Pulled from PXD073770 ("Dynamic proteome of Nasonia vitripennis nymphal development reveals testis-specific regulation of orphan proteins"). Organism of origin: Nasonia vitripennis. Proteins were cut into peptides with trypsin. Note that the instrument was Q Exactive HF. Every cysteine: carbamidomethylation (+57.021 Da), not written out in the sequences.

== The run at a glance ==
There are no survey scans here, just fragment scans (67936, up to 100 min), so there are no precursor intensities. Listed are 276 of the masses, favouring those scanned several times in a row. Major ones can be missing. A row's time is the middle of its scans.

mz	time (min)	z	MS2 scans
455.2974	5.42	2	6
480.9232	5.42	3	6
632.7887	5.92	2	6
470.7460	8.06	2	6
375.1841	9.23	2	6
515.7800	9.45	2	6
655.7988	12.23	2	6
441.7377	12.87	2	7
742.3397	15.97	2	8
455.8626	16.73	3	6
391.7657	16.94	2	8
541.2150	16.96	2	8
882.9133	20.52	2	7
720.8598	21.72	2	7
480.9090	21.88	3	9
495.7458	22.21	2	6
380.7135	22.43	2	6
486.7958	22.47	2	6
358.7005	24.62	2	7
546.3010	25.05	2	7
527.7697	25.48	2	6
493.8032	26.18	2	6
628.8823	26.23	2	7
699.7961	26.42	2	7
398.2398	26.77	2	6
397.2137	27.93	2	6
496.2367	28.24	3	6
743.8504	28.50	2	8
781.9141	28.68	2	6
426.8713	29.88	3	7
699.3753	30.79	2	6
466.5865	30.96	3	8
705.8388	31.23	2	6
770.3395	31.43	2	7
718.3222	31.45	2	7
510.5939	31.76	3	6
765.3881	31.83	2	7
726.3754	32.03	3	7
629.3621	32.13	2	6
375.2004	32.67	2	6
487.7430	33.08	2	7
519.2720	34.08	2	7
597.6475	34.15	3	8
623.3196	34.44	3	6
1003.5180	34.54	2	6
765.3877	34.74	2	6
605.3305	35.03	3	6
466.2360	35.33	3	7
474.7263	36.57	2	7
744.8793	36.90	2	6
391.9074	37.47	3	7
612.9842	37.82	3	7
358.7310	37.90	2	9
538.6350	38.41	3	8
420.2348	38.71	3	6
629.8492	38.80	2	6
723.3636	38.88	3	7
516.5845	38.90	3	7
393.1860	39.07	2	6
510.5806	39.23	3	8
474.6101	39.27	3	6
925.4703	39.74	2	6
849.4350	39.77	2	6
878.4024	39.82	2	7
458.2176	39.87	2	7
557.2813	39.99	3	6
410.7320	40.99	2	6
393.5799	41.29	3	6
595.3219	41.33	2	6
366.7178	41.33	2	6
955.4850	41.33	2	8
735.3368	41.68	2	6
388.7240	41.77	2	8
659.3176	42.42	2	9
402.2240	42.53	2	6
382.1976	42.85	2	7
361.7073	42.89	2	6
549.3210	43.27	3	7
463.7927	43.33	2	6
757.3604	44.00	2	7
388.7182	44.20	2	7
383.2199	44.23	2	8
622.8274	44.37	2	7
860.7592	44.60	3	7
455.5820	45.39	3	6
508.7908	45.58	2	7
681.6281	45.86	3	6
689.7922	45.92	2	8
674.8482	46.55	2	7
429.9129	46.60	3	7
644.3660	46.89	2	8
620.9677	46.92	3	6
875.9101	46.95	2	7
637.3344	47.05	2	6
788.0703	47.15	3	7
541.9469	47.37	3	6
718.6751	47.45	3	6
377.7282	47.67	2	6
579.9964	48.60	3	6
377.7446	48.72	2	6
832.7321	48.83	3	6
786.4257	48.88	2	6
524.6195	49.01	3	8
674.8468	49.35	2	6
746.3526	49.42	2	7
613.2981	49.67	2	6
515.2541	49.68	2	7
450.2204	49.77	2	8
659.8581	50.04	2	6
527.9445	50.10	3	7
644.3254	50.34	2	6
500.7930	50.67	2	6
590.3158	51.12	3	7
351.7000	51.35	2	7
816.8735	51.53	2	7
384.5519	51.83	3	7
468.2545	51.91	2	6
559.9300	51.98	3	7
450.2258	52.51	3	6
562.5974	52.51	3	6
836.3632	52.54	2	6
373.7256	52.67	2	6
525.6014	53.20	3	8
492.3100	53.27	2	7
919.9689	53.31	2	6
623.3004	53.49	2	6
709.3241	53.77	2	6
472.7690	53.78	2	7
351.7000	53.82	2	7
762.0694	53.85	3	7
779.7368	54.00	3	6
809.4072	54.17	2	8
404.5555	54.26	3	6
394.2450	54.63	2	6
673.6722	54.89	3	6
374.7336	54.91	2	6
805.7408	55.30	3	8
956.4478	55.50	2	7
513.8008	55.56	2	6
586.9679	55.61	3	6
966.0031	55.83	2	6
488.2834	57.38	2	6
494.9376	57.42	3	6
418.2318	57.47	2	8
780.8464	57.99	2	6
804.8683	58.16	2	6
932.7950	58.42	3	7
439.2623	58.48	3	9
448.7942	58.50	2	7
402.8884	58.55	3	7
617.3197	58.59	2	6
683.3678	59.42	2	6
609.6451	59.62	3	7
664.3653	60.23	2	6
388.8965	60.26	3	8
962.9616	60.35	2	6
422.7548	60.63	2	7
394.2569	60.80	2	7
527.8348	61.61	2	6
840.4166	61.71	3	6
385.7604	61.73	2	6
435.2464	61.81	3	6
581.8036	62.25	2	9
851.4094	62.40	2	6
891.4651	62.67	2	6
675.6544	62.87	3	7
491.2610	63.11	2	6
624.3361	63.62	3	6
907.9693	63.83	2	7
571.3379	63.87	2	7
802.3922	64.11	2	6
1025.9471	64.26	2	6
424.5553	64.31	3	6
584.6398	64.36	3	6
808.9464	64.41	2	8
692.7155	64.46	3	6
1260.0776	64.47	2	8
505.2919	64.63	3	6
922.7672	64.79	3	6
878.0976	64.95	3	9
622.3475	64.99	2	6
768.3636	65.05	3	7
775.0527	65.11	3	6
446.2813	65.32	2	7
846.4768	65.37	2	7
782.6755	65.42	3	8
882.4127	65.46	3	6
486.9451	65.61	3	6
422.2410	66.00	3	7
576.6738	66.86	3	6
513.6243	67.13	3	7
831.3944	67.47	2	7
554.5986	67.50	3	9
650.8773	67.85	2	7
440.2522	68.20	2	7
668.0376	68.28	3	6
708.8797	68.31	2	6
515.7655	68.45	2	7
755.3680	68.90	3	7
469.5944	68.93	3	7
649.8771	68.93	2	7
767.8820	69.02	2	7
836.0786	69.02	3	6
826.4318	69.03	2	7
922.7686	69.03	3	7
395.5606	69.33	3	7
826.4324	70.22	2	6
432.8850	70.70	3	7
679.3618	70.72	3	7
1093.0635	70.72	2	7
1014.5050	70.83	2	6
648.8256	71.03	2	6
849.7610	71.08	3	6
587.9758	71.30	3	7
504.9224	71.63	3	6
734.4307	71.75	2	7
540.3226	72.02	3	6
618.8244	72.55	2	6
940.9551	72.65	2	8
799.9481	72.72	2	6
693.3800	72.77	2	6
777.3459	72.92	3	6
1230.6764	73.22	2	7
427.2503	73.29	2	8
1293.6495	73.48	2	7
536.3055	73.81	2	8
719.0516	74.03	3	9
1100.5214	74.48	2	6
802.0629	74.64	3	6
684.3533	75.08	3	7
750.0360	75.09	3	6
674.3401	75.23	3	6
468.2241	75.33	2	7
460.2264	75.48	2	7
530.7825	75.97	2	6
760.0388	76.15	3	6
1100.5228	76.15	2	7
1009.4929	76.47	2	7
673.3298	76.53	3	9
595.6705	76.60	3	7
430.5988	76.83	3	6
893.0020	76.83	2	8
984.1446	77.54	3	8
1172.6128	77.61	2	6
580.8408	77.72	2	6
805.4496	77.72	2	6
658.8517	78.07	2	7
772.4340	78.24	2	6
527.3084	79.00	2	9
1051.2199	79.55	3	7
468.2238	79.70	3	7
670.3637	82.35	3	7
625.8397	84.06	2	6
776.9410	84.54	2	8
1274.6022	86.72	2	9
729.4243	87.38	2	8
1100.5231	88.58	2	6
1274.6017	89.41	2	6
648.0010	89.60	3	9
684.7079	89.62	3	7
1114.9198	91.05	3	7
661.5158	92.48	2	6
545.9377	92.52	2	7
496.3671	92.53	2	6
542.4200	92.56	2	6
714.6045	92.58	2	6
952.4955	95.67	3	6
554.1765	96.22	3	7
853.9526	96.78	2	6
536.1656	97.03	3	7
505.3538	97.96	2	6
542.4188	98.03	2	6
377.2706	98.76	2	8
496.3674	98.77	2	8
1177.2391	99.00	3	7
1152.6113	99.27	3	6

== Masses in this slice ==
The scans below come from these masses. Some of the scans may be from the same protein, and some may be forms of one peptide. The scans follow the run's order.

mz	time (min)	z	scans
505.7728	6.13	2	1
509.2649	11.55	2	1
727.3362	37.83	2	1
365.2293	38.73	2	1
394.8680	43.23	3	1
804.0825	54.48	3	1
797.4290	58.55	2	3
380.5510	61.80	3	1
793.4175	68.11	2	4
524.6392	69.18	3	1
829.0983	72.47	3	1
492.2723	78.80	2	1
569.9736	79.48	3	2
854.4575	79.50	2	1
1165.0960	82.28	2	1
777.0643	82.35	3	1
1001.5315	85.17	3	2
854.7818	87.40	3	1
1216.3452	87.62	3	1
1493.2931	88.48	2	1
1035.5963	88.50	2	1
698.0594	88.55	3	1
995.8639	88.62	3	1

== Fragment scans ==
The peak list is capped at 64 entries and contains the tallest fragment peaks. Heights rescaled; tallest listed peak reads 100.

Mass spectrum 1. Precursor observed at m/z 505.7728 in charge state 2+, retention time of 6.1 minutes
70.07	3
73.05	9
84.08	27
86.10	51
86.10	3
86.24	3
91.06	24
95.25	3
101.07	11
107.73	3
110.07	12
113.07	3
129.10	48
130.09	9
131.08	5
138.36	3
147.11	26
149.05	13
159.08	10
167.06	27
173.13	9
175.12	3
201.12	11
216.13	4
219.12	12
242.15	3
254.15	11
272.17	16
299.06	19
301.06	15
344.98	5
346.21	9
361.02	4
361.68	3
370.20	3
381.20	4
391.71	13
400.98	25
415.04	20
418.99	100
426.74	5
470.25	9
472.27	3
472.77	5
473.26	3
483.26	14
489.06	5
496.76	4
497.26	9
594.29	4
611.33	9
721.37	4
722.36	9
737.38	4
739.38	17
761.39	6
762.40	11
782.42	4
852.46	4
Leading candidate: ASIQQHAQK
Est. probability: 0.99
Competing matches: none
Source protein: Uncharacterized protein (100118354, A0A7M7GD56)
What each peak is: [(86.10, "L/I immonium"), (129.10, "y(1)-H2O+"), (84.08, "K-NH3 immonium"), (147.11, "y(1)+"), (739.38, "y(6)+"), (483.26, "y(4)+"), (110.07, "H immonium"), (254.15, "b(3)-H2O+"), (101.07, "Q immonium"), (159.08, "b(2)+"), (497.26, "precursor-NH3++"), (130.09, "y(1)-NH3+"), (722.36, "y(6)-NH3+"), (611.33, "y(5)+"), (470.25, "y(8)++"), (346.21, "y(3)+"), (426.74, "y(7)++"), (131.08, "a(2)+"), (852.46, "y(7)+"), (594.29, "y(5)-NH3+"), (496.76, "precursor-H2O++"), (361.68, "y(6)-NH3++"), (370.20, "y(6)++")]

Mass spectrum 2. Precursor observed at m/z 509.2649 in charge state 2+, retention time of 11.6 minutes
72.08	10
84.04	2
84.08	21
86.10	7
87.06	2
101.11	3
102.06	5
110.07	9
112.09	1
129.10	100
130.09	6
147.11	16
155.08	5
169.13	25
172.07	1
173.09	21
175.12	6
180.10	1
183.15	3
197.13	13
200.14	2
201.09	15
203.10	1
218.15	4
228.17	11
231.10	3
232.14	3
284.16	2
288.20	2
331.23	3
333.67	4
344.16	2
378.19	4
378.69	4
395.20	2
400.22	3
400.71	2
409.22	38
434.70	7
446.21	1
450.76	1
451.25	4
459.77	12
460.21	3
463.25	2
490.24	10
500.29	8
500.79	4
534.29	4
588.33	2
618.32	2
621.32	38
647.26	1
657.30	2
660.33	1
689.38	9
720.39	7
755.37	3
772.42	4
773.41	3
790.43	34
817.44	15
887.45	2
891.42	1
Leading candidate: AEPVSASTQK
Est. probability: 0.99
Competing matches: none
Source protein: Cap-specific mRNA (nucleoside-2'-O-)-methyltransferase 1 (A0A7M7G8T8)
What each peak is: [(129.10, "y(1)-H2O+"), (409.22, "y(8)++"), (621.32, "y(6)+"), (84.08, "K-NH3 immonium"), (173.09, "a(2)+"), (147.11, "y(1)+"), (201.09, "b(2)+"), (817.44, "y(8)+"), (72.08, "V immonium"), (720.39, "y(7)+"), (130.09, "y(1)-NH3+"), (102.06, "E immonium"), (534.29, "y(5)+"), (400.22, "y(8)-H2O++"), (101.11, "K immonium"), (463.25, "y(4)+"), (84.04, "E-H2O immonium"), (400.71, "y(8)-NH3++"), (284.16, "internal PVS")]

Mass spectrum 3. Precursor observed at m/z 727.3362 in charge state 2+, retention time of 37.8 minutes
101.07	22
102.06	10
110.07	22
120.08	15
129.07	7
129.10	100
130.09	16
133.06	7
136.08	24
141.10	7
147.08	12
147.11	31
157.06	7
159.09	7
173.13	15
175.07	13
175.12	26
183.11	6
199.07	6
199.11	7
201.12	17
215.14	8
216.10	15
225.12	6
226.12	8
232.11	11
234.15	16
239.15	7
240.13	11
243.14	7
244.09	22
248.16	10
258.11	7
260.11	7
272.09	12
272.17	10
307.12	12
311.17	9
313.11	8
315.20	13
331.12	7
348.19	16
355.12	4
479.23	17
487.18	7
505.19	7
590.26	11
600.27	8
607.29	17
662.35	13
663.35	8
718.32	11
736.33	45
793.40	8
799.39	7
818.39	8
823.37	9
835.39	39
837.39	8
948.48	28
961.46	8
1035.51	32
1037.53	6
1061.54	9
Leading candidate: SSDQSLVEQMNSK with an M+1 precursor
Est. probability: 0.99
Competing matches: none
Source protein: Uncharacterized protein (100118354, A0A7M7GD56)
What each peak is: [(129.10, "y(1)-H2O+"), (736.33, "y(6)+"), (835.39, "y(7)+"), (1035.51, "y(9)+"), (147.11, "y(1)+"), (948.48, "y(8)+"), (101.07, "Q immonium"), (479.23, "y(4)+"), (607.29, "y(5)+"), (130.09, "y(1)-NH3+"), (234.15, "y(2)+"), (348.19, "y(3)+"), (175.07, "b(2)+"), (272.09, "b(3)-H2O+"), (147.08, "a(2)+"), (590.26, "y(5)-NH3+"), (718.32, "precursor-NH3++"), (102.06, "E immonium"), (600.27, "b(6)-H2O+"), (505.19, "b(5)+"), (157.06, "b(2)-H2O+"), (487.18, "b(5)-H2O+")]

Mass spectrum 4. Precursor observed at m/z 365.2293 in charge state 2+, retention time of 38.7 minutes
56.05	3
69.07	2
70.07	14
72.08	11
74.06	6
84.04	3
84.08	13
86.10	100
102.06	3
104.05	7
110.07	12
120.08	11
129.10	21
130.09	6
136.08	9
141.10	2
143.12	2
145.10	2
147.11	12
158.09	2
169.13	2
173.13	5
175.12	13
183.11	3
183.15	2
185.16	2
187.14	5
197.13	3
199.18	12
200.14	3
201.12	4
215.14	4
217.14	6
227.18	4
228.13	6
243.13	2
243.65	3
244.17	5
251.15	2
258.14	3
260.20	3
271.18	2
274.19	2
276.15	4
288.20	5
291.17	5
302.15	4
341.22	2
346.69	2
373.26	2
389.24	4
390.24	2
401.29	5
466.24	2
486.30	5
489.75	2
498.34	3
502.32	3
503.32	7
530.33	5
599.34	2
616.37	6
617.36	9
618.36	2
Leading candidate: GLGLELK
Est. probability: 0.70
Competing matches: IEGIGLK 0.15; something unlisted 0.15
Source protein: Cap-specific mRNA (nucleoside-2'-O-)-methyltransferase 1 (A0A7M7G8T8), if the peptide is right
What each peak is (first sequence): [(86.10, "L/I immonium"), (129.10, "y(1)-H2O+"), (84.08, "K-NH3 immonium"), (147.11, "y(1)+"), (130.09, "y(1)-NH3+"), (228.13, "b(3)+"), (389.24, "y(3)+"), (84.04, "E-H2O immonium"), (502.32, "y(4)+"), (102.06, "E immonium"), (260.20, "y(2)+"), (200.14, "a(3)+"), (143.12, "a(2)+"), (341.22, "b(4)+")]

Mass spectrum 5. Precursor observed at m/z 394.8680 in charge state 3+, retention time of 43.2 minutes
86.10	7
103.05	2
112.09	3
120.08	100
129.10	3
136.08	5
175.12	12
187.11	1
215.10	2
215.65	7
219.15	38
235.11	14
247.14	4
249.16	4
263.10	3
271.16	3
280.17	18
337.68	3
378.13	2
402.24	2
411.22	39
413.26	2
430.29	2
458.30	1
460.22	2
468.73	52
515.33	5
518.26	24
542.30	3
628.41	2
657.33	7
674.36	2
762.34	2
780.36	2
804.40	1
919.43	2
Leading candidate: FVDFDEVRR
Est. probability: 0.99
Competing matches: none
Source protein: Dynamin (A0A7M7Q164)
What each peak is: [(120.08, "F immonium"), (468.73, "y(7)++"), (411.22, "y(6)++"), (219.15, "a(2)+"), (518.26, "y(8)++"), (280.17, "y(4)++"), (235.11, "internal DF-CO"), (175.12, "y(1)+"), (657.33, "y(5)-NH3+"), (215.65, "y(3)++"), (247.14, "b(2)+"), (263.10, "internal DF"), (337.68, "y(5)++"), (112.09, "R-NH3 immonium"), (542.30, "y(4)-NH3+"), (271.16, "y(4)-H2O++"), (413.26, "y(3)-NH3+"), (460.22, "y(7)-NH3++"), (674.36, "y(5)+"), (430.29, "y(3)+"), (215.10, "internal VD"), (378.13, "internal DFD"), (187.11, "internal VD-CO"), (804.40, "y(6)-NH3+")]

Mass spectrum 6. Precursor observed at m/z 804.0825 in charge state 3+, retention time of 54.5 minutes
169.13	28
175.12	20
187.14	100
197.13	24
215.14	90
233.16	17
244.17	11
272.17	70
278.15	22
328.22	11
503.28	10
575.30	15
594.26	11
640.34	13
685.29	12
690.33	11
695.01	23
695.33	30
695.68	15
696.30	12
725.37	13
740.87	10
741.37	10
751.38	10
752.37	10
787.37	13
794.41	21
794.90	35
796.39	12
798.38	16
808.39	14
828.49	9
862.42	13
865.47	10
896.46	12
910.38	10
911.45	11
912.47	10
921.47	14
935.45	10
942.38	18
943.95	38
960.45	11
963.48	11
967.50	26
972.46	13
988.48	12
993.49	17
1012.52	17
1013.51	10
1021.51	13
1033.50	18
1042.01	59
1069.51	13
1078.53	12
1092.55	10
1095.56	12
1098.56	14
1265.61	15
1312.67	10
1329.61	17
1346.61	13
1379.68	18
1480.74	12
Leading candidate: TILPVYNETGNLQAQQHNIEK
Est. probability: 0.99
Competing matches: none
Source protein: Exocyst complex component 7 (A0A7M7HC54)
What each peak is: [(187.14, "a(2)+"), (215.14, "b(2)+"), (1042.01, "y(18)++"), (943.95, "y(16)++"), (967.50, "y(8)+"), (197.13, "b(2)-H2O+"), (695.01, "y(18)+++"), (1033.50, "y(18)-NH3++"), (993.49, "y(17)++"), (1098.56, "y(19)++"), (640.34, "y(5)+"), (862.42, "y(15)++"), (1078.53, "y(9)-NH3+"), (796.39, "y(14)-H2O++"), (1095.56, "y(9)+"), (896.46, "y(7)+"), (1480.74, "y(13)+"), (328.22, "b(3)+"), (751.38, "y(6)-NH3+"), (741.37, "y(13)++ iso1"), (503.28, "y(4)+"), (740.87, "y(13)++")]
Probably mixed in: FLDDGHLITGSGDMK, 2+, precursor 803.38. Ions: y(2)+ 278.15, y(6)+ 594.26, b(6)+ 685.29, b(7)+ 798.38, y(8)+ 808.39, y(9)+ 921.47

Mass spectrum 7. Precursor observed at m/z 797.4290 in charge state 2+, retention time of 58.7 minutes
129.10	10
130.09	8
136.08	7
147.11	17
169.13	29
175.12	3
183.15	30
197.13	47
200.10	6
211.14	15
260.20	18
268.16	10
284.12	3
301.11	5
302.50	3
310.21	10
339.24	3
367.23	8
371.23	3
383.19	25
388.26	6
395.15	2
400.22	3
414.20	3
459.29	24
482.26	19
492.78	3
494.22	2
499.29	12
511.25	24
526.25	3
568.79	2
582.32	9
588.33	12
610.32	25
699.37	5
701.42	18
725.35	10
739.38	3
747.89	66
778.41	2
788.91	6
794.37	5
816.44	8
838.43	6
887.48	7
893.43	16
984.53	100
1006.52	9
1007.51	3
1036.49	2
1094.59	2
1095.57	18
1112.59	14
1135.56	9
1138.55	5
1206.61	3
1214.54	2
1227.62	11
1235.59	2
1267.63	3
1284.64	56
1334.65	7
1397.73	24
Leading candidate: VPIGDQPADIEAQIK
Est. probability: 0.99
Competing matches: none
Source protein: Dynamin (A0A7M7Q164)
What each peak is: [(984.53, "y(9)+"), (747.89, "y(14)++"), (1284.64, "y(12)+"), (197.13, "b(2)+"), (183.15, "internal PI-CO"), (169.13, "a(2)+"), (383.19, "internal PIGD"), (610.32, "b(6)+"), (459.29, "y(4)+"), (1397.73, "y(13)+"), (511.25, "internal PIGDQ"), (482.26, "b(5)+"), (701.42, "y(6)+"), (260.20, "y(2)+"), (1095.57, "y(10)-NH3+"), (147.11, "y(1)+"), (893.43, "b(9)+"), (211.14, "internal PI"), (1112.59, "y(10)+"), (588.33, "y(5)+"), (1227.62, "y(11)+"), (129.10, "y(1)-H2O+"), (310.21, "b(3)+"), (268.16, "internal PIG"), (1006.52, "b(10)+"), (582.32, "a(6)+"), (1135.56, "b(11)+"), (816.44, "y(7)+"), (130.09, "y(1)-NH3+"), (367.23, "b(4)+"), (887.48, "y(8)+"), (1334.65, "b(13)+"), (200.10, "internal AQ"), (388.26, "y(3)+"), (788.91, "precursor-NH3++"), (301.11, "internal GDQ"), (699.37, "y(13)++"), (1206.61, "b(12)+"), (284.12, "internal PAD"), (739.38, "y(14)-NH3++"), (371.23, "y(3)-NH3+"), (1267.63, "y(12)-NH3+"), (526.25, "internal PADIE"), (414.20, "internal IGDQ"), (492.78, "y(9)++"), (339.24, "a(4)+"), (1094.59, "y(10)-H2O+"), (778.41, "b(8)+")]

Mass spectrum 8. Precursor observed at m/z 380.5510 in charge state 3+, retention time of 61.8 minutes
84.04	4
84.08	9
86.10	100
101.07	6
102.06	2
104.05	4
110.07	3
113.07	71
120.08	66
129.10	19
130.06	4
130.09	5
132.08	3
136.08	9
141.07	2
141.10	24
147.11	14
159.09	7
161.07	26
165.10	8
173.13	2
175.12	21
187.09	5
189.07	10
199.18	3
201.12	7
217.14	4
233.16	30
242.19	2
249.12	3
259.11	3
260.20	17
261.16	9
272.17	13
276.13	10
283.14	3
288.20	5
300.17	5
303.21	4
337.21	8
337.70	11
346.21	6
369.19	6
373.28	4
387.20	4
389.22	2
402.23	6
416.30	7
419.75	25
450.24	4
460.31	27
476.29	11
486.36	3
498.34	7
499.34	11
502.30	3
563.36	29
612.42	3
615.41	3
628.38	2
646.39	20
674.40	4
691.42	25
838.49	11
Leading candidate: GMIFQFIKR
Est. probability: 0.99
Competing matches: none
Source protein: Dynamin (A0A7M7Q164)
What each peak is: [(86.10, "L/I immonium"), (120.08, "F immonium"), (233.16, "internal IF-CO"), (563.36, "y(4)+"), (161.07, "a(2)+"), (419.75, "y(6)++"), (691.42, "y(5)+"), (175.12, "y(1)+"), (476.29, "y(7)++"), (337.70, "y(5)-NH3++"), (838.49, "y(6)+"), (276.13, "internal FQ"), (189.07, "b(2)+"), (84.08, "K-NH3 immonium"), (261.16, "internal IF"), (416.30, "y(3)+"), (101.07, "Q immonium"), (346.21, "y(5)++"), (303.21, "y(2)+"), (104.05, "M immonium"), (84.04, "Q-NH3 immonium"), (674.40, "y(5)-NH3+"), (242.19, "internal IK"), (389.22, "internal IFQ")]

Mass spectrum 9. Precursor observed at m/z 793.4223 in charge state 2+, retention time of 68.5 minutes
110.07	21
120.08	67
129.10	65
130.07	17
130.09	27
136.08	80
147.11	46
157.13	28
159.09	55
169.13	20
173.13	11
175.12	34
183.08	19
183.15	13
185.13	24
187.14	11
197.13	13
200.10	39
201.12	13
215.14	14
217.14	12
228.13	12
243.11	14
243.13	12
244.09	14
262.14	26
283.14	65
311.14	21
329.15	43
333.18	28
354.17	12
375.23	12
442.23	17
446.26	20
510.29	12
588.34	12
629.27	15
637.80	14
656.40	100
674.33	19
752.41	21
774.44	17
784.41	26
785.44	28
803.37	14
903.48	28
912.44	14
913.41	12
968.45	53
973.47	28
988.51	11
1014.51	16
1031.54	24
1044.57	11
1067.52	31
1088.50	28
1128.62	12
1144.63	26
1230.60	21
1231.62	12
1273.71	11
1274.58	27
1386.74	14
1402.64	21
Leading candidate: AQELLQESVNVLDK
Est. probability: 0.99
Competing matches: none
Source protein: Cap-specific mRNA (nucleoside-2'-O-)-methyltransferase 1 (A0A7M7G8T8)
What each peak is: [(129.10, "y(1)-H2O+"), (147.11, "y(1)+"), (329.15, "b(3)+"), (200.10, "b(2)+"), (903.48, "y(8)+"), (130.09, "y(1)-NH3+"), (262.14, "y(2)+"), (1144.63, "y(10)+"), (784.41, "precursor-H2O++"), (1031.54, "y(9)+"), (311.14, "b(3)-H2O+"), (183.08, "b(2)-NH3+"), (442.23, "b(4)+"), (774.44, "y(7)+"), (1014.51, "y(9)-NH3+"), (1386.74, "y(12)+"), (375.23, "y(3)+"), (588.34, "y(5)+")]
Probably mixed in: QGGLGEM[+15.9949]QIPLLADK, 2+, precursor 793.42. Ions: b(3)+ 243.11, y(3)+ 333.18, y(4)+ 446.26, y(6)+ 656.40, y(9)+ 1044.57

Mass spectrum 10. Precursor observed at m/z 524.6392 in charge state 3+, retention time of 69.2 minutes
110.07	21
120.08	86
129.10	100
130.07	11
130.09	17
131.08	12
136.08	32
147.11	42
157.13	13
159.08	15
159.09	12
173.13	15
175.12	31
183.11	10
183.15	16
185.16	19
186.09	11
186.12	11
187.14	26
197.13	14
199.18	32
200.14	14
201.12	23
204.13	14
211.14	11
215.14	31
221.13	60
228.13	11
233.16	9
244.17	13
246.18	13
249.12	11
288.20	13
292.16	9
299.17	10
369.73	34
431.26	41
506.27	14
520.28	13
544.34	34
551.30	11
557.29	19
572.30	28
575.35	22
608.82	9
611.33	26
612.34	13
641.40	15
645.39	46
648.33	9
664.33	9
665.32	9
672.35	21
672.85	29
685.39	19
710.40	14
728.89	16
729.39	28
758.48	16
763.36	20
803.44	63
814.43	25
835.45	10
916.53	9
Leading candidate: SAVKDAIELTIANVK
Est. probability: 0.99
Competing matches: none
Source protein: Cap-specific mRNA (nucleoside-2'-O-)-methyltransferase 1 (A0A7M7G8T8)
What each peak is: [(129.10, "y(1)-H2O+"), (645.39, "y(6)+"), (147.11, "y(1)+"), (431.26, "y(4)+"), (544.34, "y(5)+"), (572.30, "b(6)+"), (814.43, "b(8)+"), (685.39, "b(7)+"), (130.09, "y(1)-NH3+"), (758.48, "y(7)+"), (159.08, "b(2)+"), (506.27, "b(10)-NH3++"), (246.18, "y(2)+"), (131.08, "a(2)+"), (299.17, "internal IAN")]

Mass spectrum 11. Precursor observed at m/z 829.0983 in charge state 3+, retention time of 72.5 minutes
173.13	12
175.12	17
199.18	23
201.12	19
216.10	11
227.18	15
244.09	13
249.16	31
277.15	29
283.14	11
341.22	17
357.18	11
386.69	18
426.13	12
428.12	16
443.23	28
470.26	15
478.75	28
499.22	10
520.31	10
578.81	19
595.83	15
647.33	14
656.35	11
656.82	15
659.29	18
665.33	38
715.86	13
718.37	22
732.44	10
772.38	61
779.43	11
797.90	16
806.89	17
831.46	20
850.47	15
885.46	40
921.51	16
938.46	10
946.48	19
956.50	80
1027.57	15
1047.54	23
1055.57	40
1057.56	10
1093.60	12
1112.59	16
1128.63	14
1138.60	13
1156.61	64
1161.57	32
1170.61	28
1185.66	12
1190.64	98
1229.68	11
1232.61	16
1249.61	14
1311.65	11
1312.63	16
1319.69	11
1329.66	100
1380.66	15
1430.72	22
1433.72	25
Leading candidate: RDNCLILAVTPANTDLANSDALK
Est. probability: 0.99
Competing matches: none
Source protein: Dynamin (A0A7M7Q164)
What each peak is: [(1329.66, "y(13)+"), (956.50, "b(8)+"), (1156.61, "b(10)+"), (772.38, "b(6)+"), (1055.57, "b(9)+"), (885.46, "b(7)+"), (665.33, "y(13)++"), (1161.57, "y(11)+"), (443.23, "b(7)++"), (478.75, "b(8)++"), (1047.54, "y(10)+"), (199.18, "internal LI-CO"), (1430.72, "y(14)+"), (718.37, "y(7)+"), (831.46, "y(8)+"), (201.12, "internal VT"), (578.81, "b(10)++"), (946.48, "y(9)+"), (659.29, "b(5)+"), (386.69, "b(6)++"), (1232.61, "y(12)+"), (1312.63, "y(13)-NH3+"), (227.18, "internal LI"), (1027.57, "a(9)+"), (656.82, "y(13)-NH3++"), (647.33, "y(6)+"), (715.86, "y(14)++"), (1138.60, "b(10)-H2O+"), (173.13, "internal VT-CO"), (216.10, "internal NT"), (1311.65, "y(13)-H2O+"), (283.14, "internal PAN"), (499.22, "internal PANTD")]

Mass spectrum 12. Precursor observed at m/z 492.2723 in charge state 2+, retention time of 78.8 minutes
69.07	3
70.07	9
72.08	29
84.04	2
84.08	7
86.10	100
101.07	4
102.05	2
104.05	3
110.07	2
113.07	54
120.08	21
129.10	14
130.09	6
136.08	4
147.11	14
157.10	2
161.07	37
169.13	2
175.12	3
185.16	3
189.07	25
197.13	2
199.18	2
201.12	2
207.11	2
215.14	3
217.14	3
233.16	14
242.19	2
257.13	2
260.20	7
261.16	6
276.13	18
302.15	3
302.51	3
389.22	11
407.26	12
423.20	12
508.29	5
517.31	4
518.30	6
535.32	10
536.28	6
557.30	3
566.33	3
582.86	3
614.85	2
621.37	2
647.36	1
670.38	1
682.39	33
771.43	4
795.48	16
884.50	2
Against scan 8, the neutral mass is about 156.10 Da lighter. Shared peaks include scan 8's b(2)+. Moved by the same mass: that scan's y(2)+ to 147.11 (y(1)+ here), y(3)+ to 260.20 (y(2)+ here), y(4)+ to 407.26 (y(3)+ here), y(5)+ to 535.32 (y(4)+ here), y(6)+ to 682.39 (y(5)+ here).
Leading candidate: GMIFQFIK
Est. probability: 0.99
Competing matches: none
Source protein: Dynamin (A0A7M7Q164)
What each peak is: [(86.10, "L/I immonium"), (161.07, "a(2)+"), (682.39, "y(5)+"), (189.07, "b(2)+"), (120.08, "F immonium"), (276.13, "internal FQ"), (795.48, "y(6)+"), (129.10, "y(1)-H2O+"), (147.11, "y(1)+"), (233.16, "internal IF-CO"), (407.26, "y(3)+"), (423.20, "internal FQF"), (389.22, "internal IFQ"), (535.32, "y(4)+"), (260.20, "y(2)+"), (84.08, "K-NH3 immonium"), (130.09, "y(1)-NH3+"), (261.16, "internal IF"), (518.30, "y(4)-NH3+"), (101.07, "Q immonium"), (517.31, "y(4)-H2O+"), (302.15, "b(3)+"), (104.05, "M immonium"), (84.04, "Q-NH3 immonium"), (242.19, "y(2)-H2O+")]

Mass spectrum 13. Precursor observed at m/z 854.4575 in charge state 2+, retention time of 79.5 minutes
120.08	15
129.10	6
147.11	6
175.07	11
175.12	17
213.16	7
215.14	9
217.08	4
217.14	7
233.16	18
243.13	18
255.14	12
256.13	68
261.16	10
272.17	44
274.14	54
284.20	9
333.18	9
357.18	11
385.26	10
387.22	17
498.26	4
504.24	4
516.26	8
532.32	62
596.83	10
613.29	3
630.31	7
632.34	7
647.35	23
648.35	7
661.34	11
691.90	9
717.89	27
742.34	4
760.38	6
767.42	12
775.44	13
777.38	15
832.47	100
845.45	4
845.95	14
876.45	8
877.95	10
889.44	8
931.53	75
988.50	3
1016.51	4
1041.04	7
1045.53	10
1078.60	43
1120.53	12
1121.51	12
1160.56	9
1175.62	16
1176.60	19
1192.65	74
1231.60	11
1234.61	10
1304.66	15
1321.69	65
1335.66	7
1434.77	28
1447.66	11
Leading candidate: SSVLENFVGKDFLPR
Est. probability: 0.99
Competing matches: none
Source protein: Dynamin (A0A7M7Q164)
What each peak is: [(832.47, "y(7)+"), (931.53, "y(8)+"), (1192.65, "y(10)+"), (256.13, "b(3)-H2O+"), (1321.69, "y(11)+"), (532.32, "y(4)+"), (274.14, "b(3)+"), (272.17, "y(2)+"), (1078.60, "y(9)+"), (1434.77, "y(12)+"), (717.89, "y(12)++"), (647.35, "y(5)+"), (1176.60, "b(11)+"), (243.13, "internal LE"), (175.12, "y(1)+"), (387.22, "b(4)+"), (1175.62, "y(10)-NH3+"), (120.08, "F immonium"), (1304.66, "y(11)-NH3+"), (777.38, "b(7)+"), (845.95, "precursor-NH3++"), (775.44, "y(6)+"), (767.42, "y(13)++"), (255.14, "y(2)-NH3+"), (175.07, "b(2)+"), (661.34, "y(11)++"), (357.18, "internal LEN"), (385.26, "y(3)+"), (596.83, "y(10)++"), (215.14, "internal LE-CO"), (516.26, "b(5)+"), (876.45, "b(8)+"), (213.16, "internal VL"), (630.31, "b(6)+"), (845.45, "precursor-H2O++"), (498.26, "b(5)-H2O+"), (504.24, "internal LENF"), (613.29, "b(6)-NH3+")]
Probably mixed in: LFSEADGVEQWIGEK, 2+, precursor 854.42. Ions: y(1)+ 147.11, b(2)+ 261.16, y(3)+ 333.18, y(5)+ 632.34, y(7)+ 889.44, y(9)+ 1045.53, y(10)+ 1160.56, y(11)+ 1231.60, y(13)+ 1447.66

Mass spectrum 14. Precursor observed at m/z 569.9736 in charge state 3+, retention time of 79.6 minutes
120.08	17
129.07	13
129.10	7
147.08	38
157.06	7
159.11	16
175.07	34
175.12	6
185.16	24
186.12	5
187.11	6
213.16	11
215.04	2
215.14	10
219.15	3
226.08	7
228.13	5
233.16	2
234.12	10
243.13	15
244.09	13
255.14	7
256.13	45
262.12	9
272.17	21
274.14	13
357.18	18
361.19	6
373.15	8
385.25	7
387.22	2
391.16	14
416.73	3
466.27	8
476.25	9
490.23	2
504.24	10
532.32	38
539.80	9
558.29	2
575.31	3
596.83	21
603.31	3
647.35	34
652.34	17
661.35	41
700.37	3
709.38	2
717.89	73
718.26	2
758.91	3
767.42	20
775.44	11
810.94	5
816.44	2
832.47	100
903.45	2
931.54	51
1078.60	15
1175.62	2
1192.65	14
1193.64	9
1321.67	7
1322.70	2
The same neutral mass as scan 13, in a different charge state and at about the same time. The peaks in common include scan 13's y(7)+, y(8)+, y(9)+, y(10)+, y(10)++, y(11)++, y(12)++ and y(13)++.
Leading candidate: SSVLENFVGKDFLPR
Est. probability: 0.99
Competing matches: none
Source protein: Dynamin (A0A7M7Q164)
What each peak is: [(832.47, "y(7)+"), (717.89, "y(12)++"), (931.54, "y(8)+"), (256.13, "b(3)-H2O+"), (661.35, "y(11)++"), (147.08, "a(2)+"), (532.32, "y(4)+"), (175.07, "b(2)+"), (647.35, "y(5)+"), (185.16, "internal VL-CO"), (272.17, "y(2)+"), (596.83, "y(10)++"), (767.42, "y(13)++"), (357.18, "internal LEN"), (120.08, "F immonium"), (652.34, "y(11)-H2O++"), (159.11, "internal SV-CO"), (1078.60, "y(9)+"), (243.13, "internal LE"), (391.16, "internal ENF"), (1192.65, "y(10)+"), (274.14, "b(3)+"), (244.09, "internal EN"), (775.44, "y(6)+"), (213.16, "internal VL"), (215.14, "internal LE-CO"), (504.24, "internal LENF"), (234.12, "internal NF-CO"), (539.80, "y(9)++"), (262.12, "internal NF"), (466.27, "y(8)++"), (373.15, "internal ENF-H2O"), (255.14, "y(2)-NH3+"), (385.25, "y(3)+"), (157.06, "b(2)-H2O+"), (226.08, "internal EN-H2O"), (361.19, "internal NFV"), (175.12, "y(1)+"), (187.11, "internal SV"), (186.12, "internal GK"), (810.94, "y(14)++"), (416.73, "y(7)++"), (758.91, "y(13)-NH3++"), (709.38, "y(12)-NH3++"), (387.22, "b(4)+"), (1175.62, "y(10)-NH3+"), (490.23, "internal ENFV")]

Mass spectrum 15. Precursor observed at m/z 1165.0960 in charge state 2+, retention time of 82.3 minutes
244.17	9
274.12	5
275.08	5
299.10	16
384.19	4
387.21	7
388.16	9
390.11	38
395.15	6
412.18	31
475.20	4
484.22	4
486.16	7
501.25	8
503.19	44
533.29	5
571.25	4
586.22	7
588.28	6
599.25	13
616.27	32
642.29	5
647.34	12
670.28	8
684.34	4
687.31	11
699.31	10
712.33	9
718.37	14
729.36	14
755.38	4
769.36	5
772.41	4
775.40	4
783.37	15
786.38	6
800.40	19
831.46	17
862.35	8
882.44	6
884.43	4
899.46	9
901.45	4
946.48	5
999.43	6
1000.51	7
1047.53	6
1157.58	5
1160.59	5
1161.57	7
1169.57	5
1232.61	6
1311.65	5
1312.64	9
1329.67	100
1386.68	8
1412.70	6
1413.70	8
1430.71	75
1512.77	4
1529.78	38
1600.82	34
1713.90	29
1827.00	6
Compared with scan 11, the neutral mass is about 156.10 Da lighter. Recurring here: scan 11's y(7)+, y(8)+, y(9)+, y(10)+, y(11)+, y(12)+, y(13)+ and y(14)+. Moved by the same mass: that scan's b(5)+ to 503.19 (b(4)+ here), b(6)+ to 616.27 (b(5)+ here), b(7)+ to 729.36 (b(6)+ here), b(8)+ to 800.40 (b(7)+ here), b(9)+ to 899.46 (b(8)+ here).
Leading candidate: DNCLILAVTPANTDLANSDALK
Est. probability: 0.90
Competing matches: none
Source protein: Dynamin (A0A7M7Q164)
What each peak is: [(1329.67, "y(13)+"), (1430.71, "y(14)+"), (503.19, "b(4)+"), (390.11, "b(3)+"), (1529.78, "y(15)+"), (1600.82, "y(16)+"), (616.27, "b(5)+"), (1713.90, "y(17)+"), (800.40, "b(7)+"), (831.46, "y(8)+"), (783.37, "b(7)-NH3+"), (718.37, "y(7)+"), (729.36, "b(6)+"), (599.25, "b(5)-NH3+"), (647.34, "y(6)+"), (388.16, "internal NCL"), (1312.64, "y(13)-NH3+"), (712.33, "b(6)-NH3+"), (899.46, "b(8)+"), (501.25, "internal NCLI"), (1413.70, "y(14)-NH3+"), (486.16, "b(4)-NH3+"), (387.21, "internal CLI"), (1161.57, "y(11)+"), (1000.51, "b(9)+"), (1412.70, "y(14)-H2O+"), (1047.53, "y(10)+"), (882.44, "b(8)-NH3+"), (588.28, "a(5)+"), (1232.61, "y(12)+"), (1827.00, "y(18)+"), (946.48, "y(9)+"), (274.12, "internal CL"), (1311.65, "y(13)-H2O+"), (275.08, "internal NC"), (533.29, "y(5)+"), (475.20, "a(4)+"), (772.41, "a(7)+"), (1512.77, "y(15)-NH3+"), (384.19, "internal TPAN")]

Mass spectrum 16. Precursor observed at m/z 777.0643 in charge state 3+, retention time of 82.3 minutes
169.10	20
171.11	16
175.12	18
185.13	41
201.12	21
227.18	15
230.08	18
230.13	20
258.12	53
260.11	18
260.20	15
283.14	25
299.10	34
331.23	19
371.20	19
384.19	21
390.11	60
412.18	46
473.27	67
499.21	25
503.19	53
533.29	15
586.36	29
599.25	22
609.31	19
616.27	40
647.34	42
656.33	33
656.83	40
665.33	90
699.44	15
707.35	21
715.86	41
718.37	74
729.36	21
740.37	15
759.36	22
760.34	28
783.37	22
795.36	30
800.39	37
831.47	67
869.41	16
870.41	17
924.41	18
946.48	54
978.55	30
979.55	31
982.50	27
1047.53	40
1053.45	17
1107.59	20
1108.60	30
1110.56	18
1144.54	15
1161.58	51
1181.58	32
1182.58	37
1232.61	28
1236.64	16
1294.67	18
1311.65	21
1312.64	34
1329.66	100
The same neutral mass as scan 15, at another charge and at about the same time. The peaks in common include scan 15's y(5)+, y(6)+, y(7)+, y(9)+, y(10)+, y(11)+, y(12)+ and y(13)+.
Leading candidate: DNCLILAVTPANTDLANSDALK
Est. probability: 0.99
Competing matches: none
Source protein: Dynamin (A0A7M7Q164)
What each peak is: [(1329.66, "y(13)+"), (665.33, "y(13)++"), (718.37, "y(7)+"), (390.11, "b(3)+"), (946.48, "y(9)+"), (503.19, "b(4)+"), (1161.58, "y(11)+"), (647.34, "y(6)+"), (715.86, "y(14)++"), (185.13, "internal LA"), (656.83, "y(13)-NH3++"), (616.27, "b(5)+"), (1047.53, "y(10)+"), (800.39, "b(7)+"), (1312.64, "y(13)-NH3+"), (656.33, "y(13)-H2O++"), (1232.61, "y(12)+"), (982.50, "b(9)-H2O+"), (283.14, "internal PAN"), (499.21, "internal PANTD"), (783.37, "b(7)-NH3+"), (599.25, "b(5)-NH3+"), (1311.65, "y(13)-H2O+"), (384.19, "internal TPAN"), (729.36, "b(6)+"), (707.35, "y(14)-NH3++"), (201.12, "internal VT"), (169.10, "internal PA"), (331.23, "y(3)+"), (230.08, "b(2)+"), (171.11, "internal AV"), (227.18, "internal LI"), (260.20, "y(2)+"), (533.29, "y(5)+"), (1144.54, "y(11)-NH3+")]

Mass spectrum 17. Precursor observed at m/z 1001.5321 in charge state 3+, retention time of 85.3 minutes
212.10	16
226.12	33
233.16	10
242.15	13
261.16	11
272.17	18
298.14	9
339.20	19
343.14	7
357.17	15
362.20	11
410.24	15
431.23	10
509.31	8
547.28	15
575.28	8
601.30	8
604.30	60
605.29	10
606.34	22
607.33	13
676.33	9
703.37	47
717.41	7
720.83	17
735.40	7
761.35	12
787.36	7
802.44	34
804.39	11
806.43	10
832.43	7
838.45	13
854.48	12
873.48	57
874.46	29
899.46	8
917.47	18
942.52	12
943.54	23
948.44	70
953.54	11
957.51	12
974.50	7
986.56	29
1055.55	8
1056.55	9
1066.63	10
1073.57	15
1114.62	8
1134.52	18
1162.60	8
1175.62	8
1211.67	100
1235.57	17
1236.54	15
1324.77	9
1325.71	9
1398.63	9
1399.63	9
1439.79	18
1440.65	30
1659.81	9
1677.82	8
Leading candidate: LQDAFTQLGVTM[+15.9949]QLDLPQIAVVGGQSAGK with an M+1 precursor
Est. probability: 0.99
Competing matches: none
Source protein: Dynamin (A0A7M7Q164)
What each peak is: [(1211.67, "y(13)+"), (604.30, "y(7)+"), (873.48, "y(10)+"), (703.37, "y(8)+"), (802.44, "y(9)+"), (226.12, "internal PQ"), (986.56, "y(11)+"), (606.34, "y(13)++"), (339.20, "internal LPQ"), (917.47, "b(8)+"), (1439.79, "y(15)+"), (547.28, "y(6)+"), (357.17, "b(3)+"), (410.24, "internal PQIA"), (1073.57, "b(10)+"), (242.15, "b(2)+"), (804.39, "b(7)+"), (362.20, "y(4)+"), (1324.77, "y(14)+"), (1056.55, "b(10)-NH3+"), (676.33, "b(6)+"), (1659.81, "b(15)-H2O+"), (575.28, "b(5)+"), (899.46, "b(8)-H2O+"), (1677.82, "b(15)+"), (509.31, "internal PQIAV"), (1055.55, "b(10)-H2O+"), (1114.62, "y(12)+"), (974.50, "b(9)+"), (787.36, "b(7)-NH3+")]

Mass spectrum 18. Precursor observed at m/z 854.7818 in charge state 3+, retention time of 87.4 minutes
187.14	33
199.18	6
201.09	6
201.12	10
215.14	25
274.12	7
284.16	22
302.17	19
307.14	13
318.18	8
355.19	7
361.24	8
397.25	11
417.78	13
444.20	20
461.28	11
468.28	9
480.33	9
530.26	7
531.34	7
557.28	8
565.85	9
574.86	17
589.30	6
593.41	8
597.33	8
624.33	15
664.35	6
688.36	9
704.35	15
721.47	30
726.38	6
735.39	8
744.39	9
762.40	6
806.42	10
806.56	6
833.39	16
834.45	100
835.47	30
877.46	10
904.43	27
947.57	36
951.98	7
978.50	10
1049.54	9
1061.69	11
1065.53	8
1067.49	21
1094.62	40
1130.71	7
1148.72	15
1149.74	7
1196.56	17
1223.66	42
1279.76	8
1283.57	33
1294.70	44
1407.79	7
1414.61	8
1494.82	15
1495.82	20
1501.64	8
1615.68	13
Leading candidate: RPLILQLINSMSEYAEFLHCK
Est. probability: 0.99
Competing matches: none
Source protein: Dynamin (A0A7M7Q164)
What each peak is: [(1283.57, "y(10)+"), (721.47, "b(6)+"), (904.43, "y(7)+"), (1067.49, "y(8)+"), (1495.82, "b(13)+"), (444.20, "y(3)+"), (574.86, "b(10)++"), (833.39, "y(6)+"), (1148.72, "b(10)+"), (704.35, "y(5)+"), (417.78, "b(7)++"), (307.14, "y(2)+"), (1615.68, "y(13)+"), (1061.69, "b(9)+"), (565.85, "b(10)-H2O++"), (480.33, "b(4)+"), (593.41, "b(5)+"), (1414.61, "y(11)+"), (1501.64, "y(12)+"), (557.28, "y(4)+"), (1279.76, "b(11)+"), (361.24, "b(6)++"), (531.34, "b(9)++"), (1130.71, "b(10)-H2O+")]

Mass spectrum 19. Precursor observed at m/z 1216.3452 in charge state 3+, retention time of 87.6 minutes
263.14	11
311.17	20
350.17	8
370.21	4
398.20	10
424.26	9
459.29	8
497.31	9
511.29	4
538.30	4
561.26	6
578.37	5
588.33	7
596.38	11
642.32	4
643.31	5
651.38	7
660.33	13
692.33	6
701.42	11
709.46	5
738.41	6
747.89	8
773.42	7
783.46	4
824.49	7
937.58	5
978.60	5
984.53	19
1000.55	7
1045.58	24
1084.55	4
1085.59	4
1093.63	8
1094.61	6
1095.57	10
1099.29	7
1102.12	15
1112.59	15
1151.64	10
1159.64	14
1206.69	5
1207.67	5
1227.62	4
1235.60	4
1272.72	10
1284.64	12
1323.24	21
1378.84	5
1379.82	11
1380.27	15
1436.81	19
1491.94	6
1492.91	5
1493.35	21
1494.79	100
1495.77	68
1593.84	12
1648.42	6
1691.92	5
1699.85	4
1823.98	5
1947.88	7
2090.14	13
Leading candidate: VYSPNVLNLTLIDLPGLTKVPIGDQPADIEAQIK with an M+2 precursor
Est. probability: 0.99
Competing matches: none
Source protein: Dynamin (A0A7M7Q164)
What each peak is: [(1494.79, "y(14)+"), (1045.58, "y(20)++"), (1493.35, "y(28)++"), (1323.24, "y(25)++"), (311.17, "internal PNV"), (984.53, "y(9)+"), (1436.81, "y(27)++"), (1112.59, "y(10)+"), (1102.12, "y(21)++"), (1159.64, "y(22)++"), (2090.14, "y(20)+"), (660.33, "b(6)+"), (1284.64, "y(12)+"), (1593.84, "y(15)+"), (263.14, "b(2)+"), (701.42, "y(6)+"), (596.38, "internal PGLTKV"), (398.20, "internal SPNV"), (1272.72, "y(24)++"), (1095.57, "y(10)-NH3+"), (424.26, "internal PNVL"), (747.89, "y(14)++"), (459.29, "y(4)+"), (350.17, "b(3)+"), (1099.29, "y(31)+++"), (773.42, "b(7)+"), (1000.55, "b(9)+"), (651.38, "internal PNVLNL"), (588.33, "y(5)+"), (1648.42, "y(31)++"), (561.26, "b(5)+"), (643.31, "b(6)-NH3+"), (1691.92, "y(32)++"), (1207.67, "y(23)-NH3++"), (1084.55, "b(10)-NH3+"), (1227.62, "y(11)+"), (538.30, "internal PNVLN"), (642.32, "b(6)-H2O+")]

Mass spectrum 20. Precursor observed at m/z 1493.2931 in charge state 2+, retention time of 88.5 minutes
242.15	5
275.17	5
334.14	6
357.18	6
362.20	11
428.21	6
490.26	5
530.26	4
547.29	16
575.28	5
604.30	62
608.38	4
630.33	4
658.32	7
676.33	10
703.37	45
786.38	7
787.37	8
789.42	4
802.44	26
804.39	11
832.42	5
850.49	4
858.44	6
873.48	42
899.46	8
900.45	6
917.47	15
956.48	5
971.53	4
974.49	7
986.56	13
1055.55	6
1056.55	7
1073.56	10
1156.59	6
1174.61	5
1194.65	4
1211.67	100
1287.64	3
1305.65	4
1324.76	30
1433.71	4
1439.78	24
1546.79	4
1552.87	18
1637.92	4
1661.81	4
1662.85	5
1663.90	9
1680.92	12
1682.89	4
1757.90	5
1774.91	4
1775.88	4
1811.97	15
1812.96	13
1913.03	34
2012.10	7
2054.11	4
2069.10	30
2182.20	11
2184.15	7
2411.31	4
Leading candidate: LQDAFTQLGVTMQLDLPQIAVVGGQSAGK
Est. probability: 0.99
Competing matches: none
Source protein: Dynamin (A0A7M7Q164)
What each peak is: [(1211.67, "y(13)+"), (604.30, "y(7)+"), (703.37, "y(8)+"), (873.48, "y(10)+"), (1913.03, "y(19)+"), (2069.10, "y(21)+"), (1324.76, "y(14)+"), (802.44, "y(9)+"), (1439.78, "y(15)+"), (1552.87, "y(16)+"), (547.29, "y(6)+"), (1811.97, "y(18)+"), (917.47, "b(8)+"), (986.56, "y(11)+"), (1680.92, "y(17)+"), (2182.20, "y(22)+"), (362.20, "y(4)+"), (804.39, "b(7)+"), (1073.56, "b(10)+"), (676.33, "b(6)+"), (1663.90, "y(17)-NH3+"), (899.46, "b(8)-H2O+"), (787.37, "b(7)-NH3+"), (974.49, "b(9)+"), (658.32, "b(6)-H2O+"), (2012.10, "y(20)+"), (2184.15, "b(20)+"), (1056.55, "b(10)-H2O+ iso1"), (786.38, "b(7)-H2O+"), (357.18, "b(3)+"), (900.45, "b(8)-NH3+"), (1055.55, "b(10)-H2O+"), (1156.59, "b(11)-H2O+"), (428.21, "b(4)+"), (334.14, "internal DAF"), (575.28, "b(5)+"), (1174.61, "b(11)+"), (242.15, "b(2)+"), (490.26, "y(5)+"), (275.17, "y(3)+"), (956.48, "b(9)-H2O+"), (1546.79, "b(14)+"), (1774.91, "b(16)+"), (1661.81, "b(15)+"), (1194.65, "y(13)-NH3+"), (608.38, "internal PQIAVV"), (1433.71, "b(13)+"), (1305.65, "b(12)+"), (2411.31, "y(24)+"), (1287.64, "b(12)-H2O+")]

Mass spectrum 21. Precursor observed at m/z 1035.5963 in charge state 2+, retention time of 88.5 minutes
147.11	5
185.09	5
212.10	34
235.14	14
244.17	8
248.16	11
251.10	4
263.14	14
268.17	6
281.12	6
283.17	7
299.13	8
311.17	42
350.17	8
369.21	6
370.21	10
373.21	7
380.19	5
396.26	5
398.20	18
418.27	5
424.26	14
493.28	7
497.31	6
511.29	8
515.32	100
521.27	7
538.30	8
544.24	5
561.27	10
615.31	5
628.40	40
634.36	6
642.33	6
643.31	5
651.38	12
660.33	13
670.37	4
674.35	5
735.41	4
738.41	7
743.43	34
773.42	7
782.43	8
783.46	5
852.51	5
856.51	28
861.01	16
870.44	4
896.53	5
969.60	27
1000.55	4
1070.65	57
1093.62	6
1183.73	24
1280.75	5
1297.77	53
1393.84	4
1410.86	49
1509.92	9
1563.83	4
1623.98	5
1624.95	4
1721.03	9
Leading candidate: VYSPNVLNLTLIDLPGLTK
Est. probability: 0.99
Competing matches: none
Source protein: Dynamin (A0A7M7Q164)
What each peak is: [(515.32, "y(5)+"), (1070.65, "y(10)+"), (1297.77, "y(12)+"), (1410.86, "y(13)+"), (311.17, "internal PNV"), (628.40, "y(6)+"), (743.43, "y(7)+"), (212.10, "internal PN"), (856.51, "y(8)+"), (969.60, "y(9)+"), (1183.73, "y(11)+"), (398.20, "internal SPNV"), (861.01, "y(16)++"), (424.26, "internal PNVL"), (235.14, "a(2)+"), (263.14, "b(2)+"), (660.33, "b(6)+"), (651.38, "internal PNVLNL"), (248.16, "y(2)+"), (561.27, "b(5)+"), (1509.92, "y(14)+"), (1721.03, "y(16)+"), (299.13, "internal SPN"), (350.17, "b(3)+"), (538.30, "internal PNVLN"), (773.42, "b(7)+"), (281.12, "internal SPN-H2O"), (497.31, "y(5)-H2O+"), (642.33, "b(6)-H2O+"), (268.17, "internal LPG"), (369.21, "internal PGLT"), (1280.75, "y(12)-NH3+"), (544.24, "b(5)-NH3+"), (852.51, "y(16)-NH3++"), (643.31, "b(6)-NH3+"), (147.11, "y(1)+"), (185.09, "internal SP"), (1623.98, "y(15)+"), (418.27, "y(4)+"), (1393.84, "y(13)-NH3+"), (1000.55, "b(9)+"), (870.44, "b(8)-NH3+"), (251.10, "internal YS")]

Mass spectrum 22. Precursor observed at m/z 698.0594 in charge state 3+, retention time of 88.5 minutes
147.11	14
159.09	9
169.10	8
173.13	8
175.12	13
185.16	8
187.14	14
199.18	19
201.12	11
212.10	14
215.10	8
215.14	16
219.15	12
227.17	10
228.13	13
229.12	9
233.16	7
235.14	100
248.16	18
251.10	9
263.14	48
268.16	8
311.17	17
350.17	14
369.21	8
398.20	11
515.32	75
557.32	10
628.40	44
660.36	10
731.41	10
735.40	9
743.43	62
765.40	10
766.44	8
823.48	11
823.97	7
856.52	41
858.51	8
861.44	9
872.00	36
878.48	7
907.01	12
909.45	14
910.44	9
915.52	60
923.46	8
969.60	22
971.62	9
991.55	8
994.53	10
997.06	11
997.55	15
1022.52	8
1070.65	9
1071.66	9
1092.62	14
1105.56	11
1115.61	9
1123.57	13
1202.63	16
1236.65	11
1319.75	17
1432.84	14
Leading candidate: unassigned

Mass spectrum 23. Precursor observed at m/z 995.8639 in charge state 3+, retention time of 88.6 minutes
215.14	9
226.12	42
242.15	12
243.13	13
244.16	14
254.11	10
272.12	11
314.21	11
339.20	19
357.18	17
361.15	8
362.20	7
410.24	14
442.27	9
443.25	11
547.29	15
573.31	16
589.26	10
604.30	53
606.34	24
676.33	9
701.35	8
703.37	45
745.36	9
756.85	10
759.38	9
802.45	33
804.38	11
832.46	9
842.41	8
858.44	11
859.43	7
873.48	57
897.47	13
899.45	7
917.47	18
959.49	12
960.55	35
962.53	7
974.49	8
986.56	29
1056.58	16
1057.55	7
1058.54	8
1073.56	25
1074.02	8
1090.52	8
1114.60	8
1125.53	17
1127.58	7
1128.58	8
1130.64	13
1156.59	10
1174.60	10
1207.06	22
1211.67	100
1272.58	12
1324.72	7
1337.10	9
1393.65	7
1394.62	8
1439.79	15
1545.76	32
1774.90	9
Same neutral mass as scan 20, in a different charge state and at about the same time. Recurring here: that scan's y(6)+, y(7)+, y(8)+, y(9)+, y(10)+, y(11)+, y(13)+ and y(15)+.
Leading candidate: LQDAFTQLGVTMQLDLPQIAVVGGQSAGK
Est. probability: 0.99
Competing matches: none
Source protein: Dynamin (A0A7M7Q164)
What each peak is: [(1211.67, "y(13)+"), (873.48, "y(10)+"), (604.30, "y(7)+"), (703.37, "y(8)+"), (226.12, "internal PQ"), (802.45, "y(9)+"), (986.56, "y(11)+"), (1073.56, "b(10)+"), (606.34, "y(13)++"), (339.20, "internal LPQ"), (917.47, "b(8)+"), (357.18, "b(3)+"), (547.29, "y(6)+"), (1439.79, "y(15)+"), (410.24, "internal PQIA"), (897.47, "y(18)-H2O++"), (242.15, "b(2)+"), (804.38, "b(7)+"), (1156.59, "b(11)-H2O+"), (1174.60, "b(11)+"), (832.46, "y(17)-NH3++"), (676.33, "b(6)+"), (1774.90, "b(16)+"), (361.15, "internal TMQ"), (974.49, "b(9)+"), (362.20, "y(4)+"), (899.45, "b(8)-H2O+")]

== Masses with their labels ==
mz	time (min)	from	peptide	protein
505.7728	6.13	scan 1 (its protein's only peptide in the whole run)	ASIQQHAQK	Uncharacterized protein (A0A7M7GD56) (rests on one peptide)
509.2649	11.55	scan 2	AEPVSASTQK	Cap-specific mRNA (nucleoside-2'-O-)-methyltransferase 1 (A0A7M7G8T8)
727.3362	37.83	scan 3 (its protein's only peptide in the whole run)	SSDQSLVEQMNSK with an M+1 precursor	Uncharacterized protein (A0A7M7GD56) (rests on one peptide)
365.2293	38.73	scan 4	GLGLELK (uncertain)	Cap-specific mRNA (nucleoside-2'-O-)-methyltransferase 1 (A0A7M7G8T8), if the peptide is right
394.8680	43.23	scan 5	FVDFDEVRR	Dynamin (A0A7M7Q164)
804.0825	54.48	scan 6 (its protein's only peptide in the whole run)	TILPVYNETGNLQAQQHNIEK	Exocyst complex component 7 (A0A7M7HC54) (rests on one peptide)
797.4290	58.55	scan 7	VPIGDQPADIEAQIK	Dynamin (A0A7M7Q164)
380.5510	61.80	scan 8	GMIFQFIKR	Dynamin (A0A7M7Q164)
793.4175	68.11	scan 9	AQELLQESVNVLDK	Cap-specific mRNA (nucleoside-2'-O-)-methyltransferase 1 (A0A7M7G8T8)
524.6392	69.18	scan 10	SAVKDAIELTIANVK	Cap-specific mRNA (nucleoside-2'-O-)-methyltransferase 1 (A0A7M7G8T8)
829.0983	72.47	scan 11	RDNCLILAVTPANTDLANSDALK	Dynamin (A0A7M7Q164)
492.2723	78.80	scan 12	GMIFQFIK	Dynamin (A0A7M7Q164)
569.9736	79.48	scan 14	SSVLENFVGKDFLPR	Dynamin (A0A7M7Q164)
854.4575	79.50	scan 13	SSVLENFVGKDFLPR	Dynamin (A0A7M7Q164)
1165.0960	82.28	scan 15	DNCLILAVTPANTDLANSDALK	Dynamin (A0A7M7Q164)
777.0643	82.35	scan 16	DNCLILAVTPANTDLANSDALK	Dynamin (A0A7M7Q164)
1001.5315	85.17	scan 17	LQDAFTQLGVTM[+15.9949]QLDLPQIAVVGGQSAGK with an M+1 precursor	Dynamin (A0A7M7Q164)
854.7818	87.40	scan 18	RPLILQLINSMSEYAEFLHCK	Dynamin (A0A7M7Q164)
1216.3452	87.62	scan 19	VYSPNVLNLTLIDLPGLTKVPIGDQPADIEAQIK with an M+2 precursor	Dynamin (A0A7M7Q164)
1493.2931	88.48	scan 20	LQDAFTQLGVTMQLDLPQIAVVGGQSAGK	Dynamin (A0A7M7Q164)
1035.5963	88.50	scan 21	VYSPNVLNLTLIDLPGLTK	Dynamin (A0A7M7Q164)
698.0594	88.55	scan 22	unknown	-
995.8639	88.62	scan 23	LQDAFTQLGVTMQLDLPQIAVVGGQSAGK	Dynamin (A0A7M7Q164)

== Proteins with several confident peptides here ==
- Scans 1 and 3: 2 peptides of Uncharacterized protein (100118354, A0A7M7GD56). These scans cover residues 39-60 of its 288 residues.
- Scans 2, 9 and 10: 3 peptides of Cap-specific mRNA (nucleoside-2'-O-)-methyltransferase 1 (A0A7M7G8T8). These scans cover residues 169-178 and 606-634 of its 893 residues. Scan 4 may belong here too.
- Scans 5, 7, 8, 11, 12, 13, 14, 15, 16, 17, 18, 19, 20, 21 and 23: 11 peptides of Dynamin (A0A7M7Q164). These scans cover residues 17-60, 68-88, 92-100 and 125-189 of its 911 residues.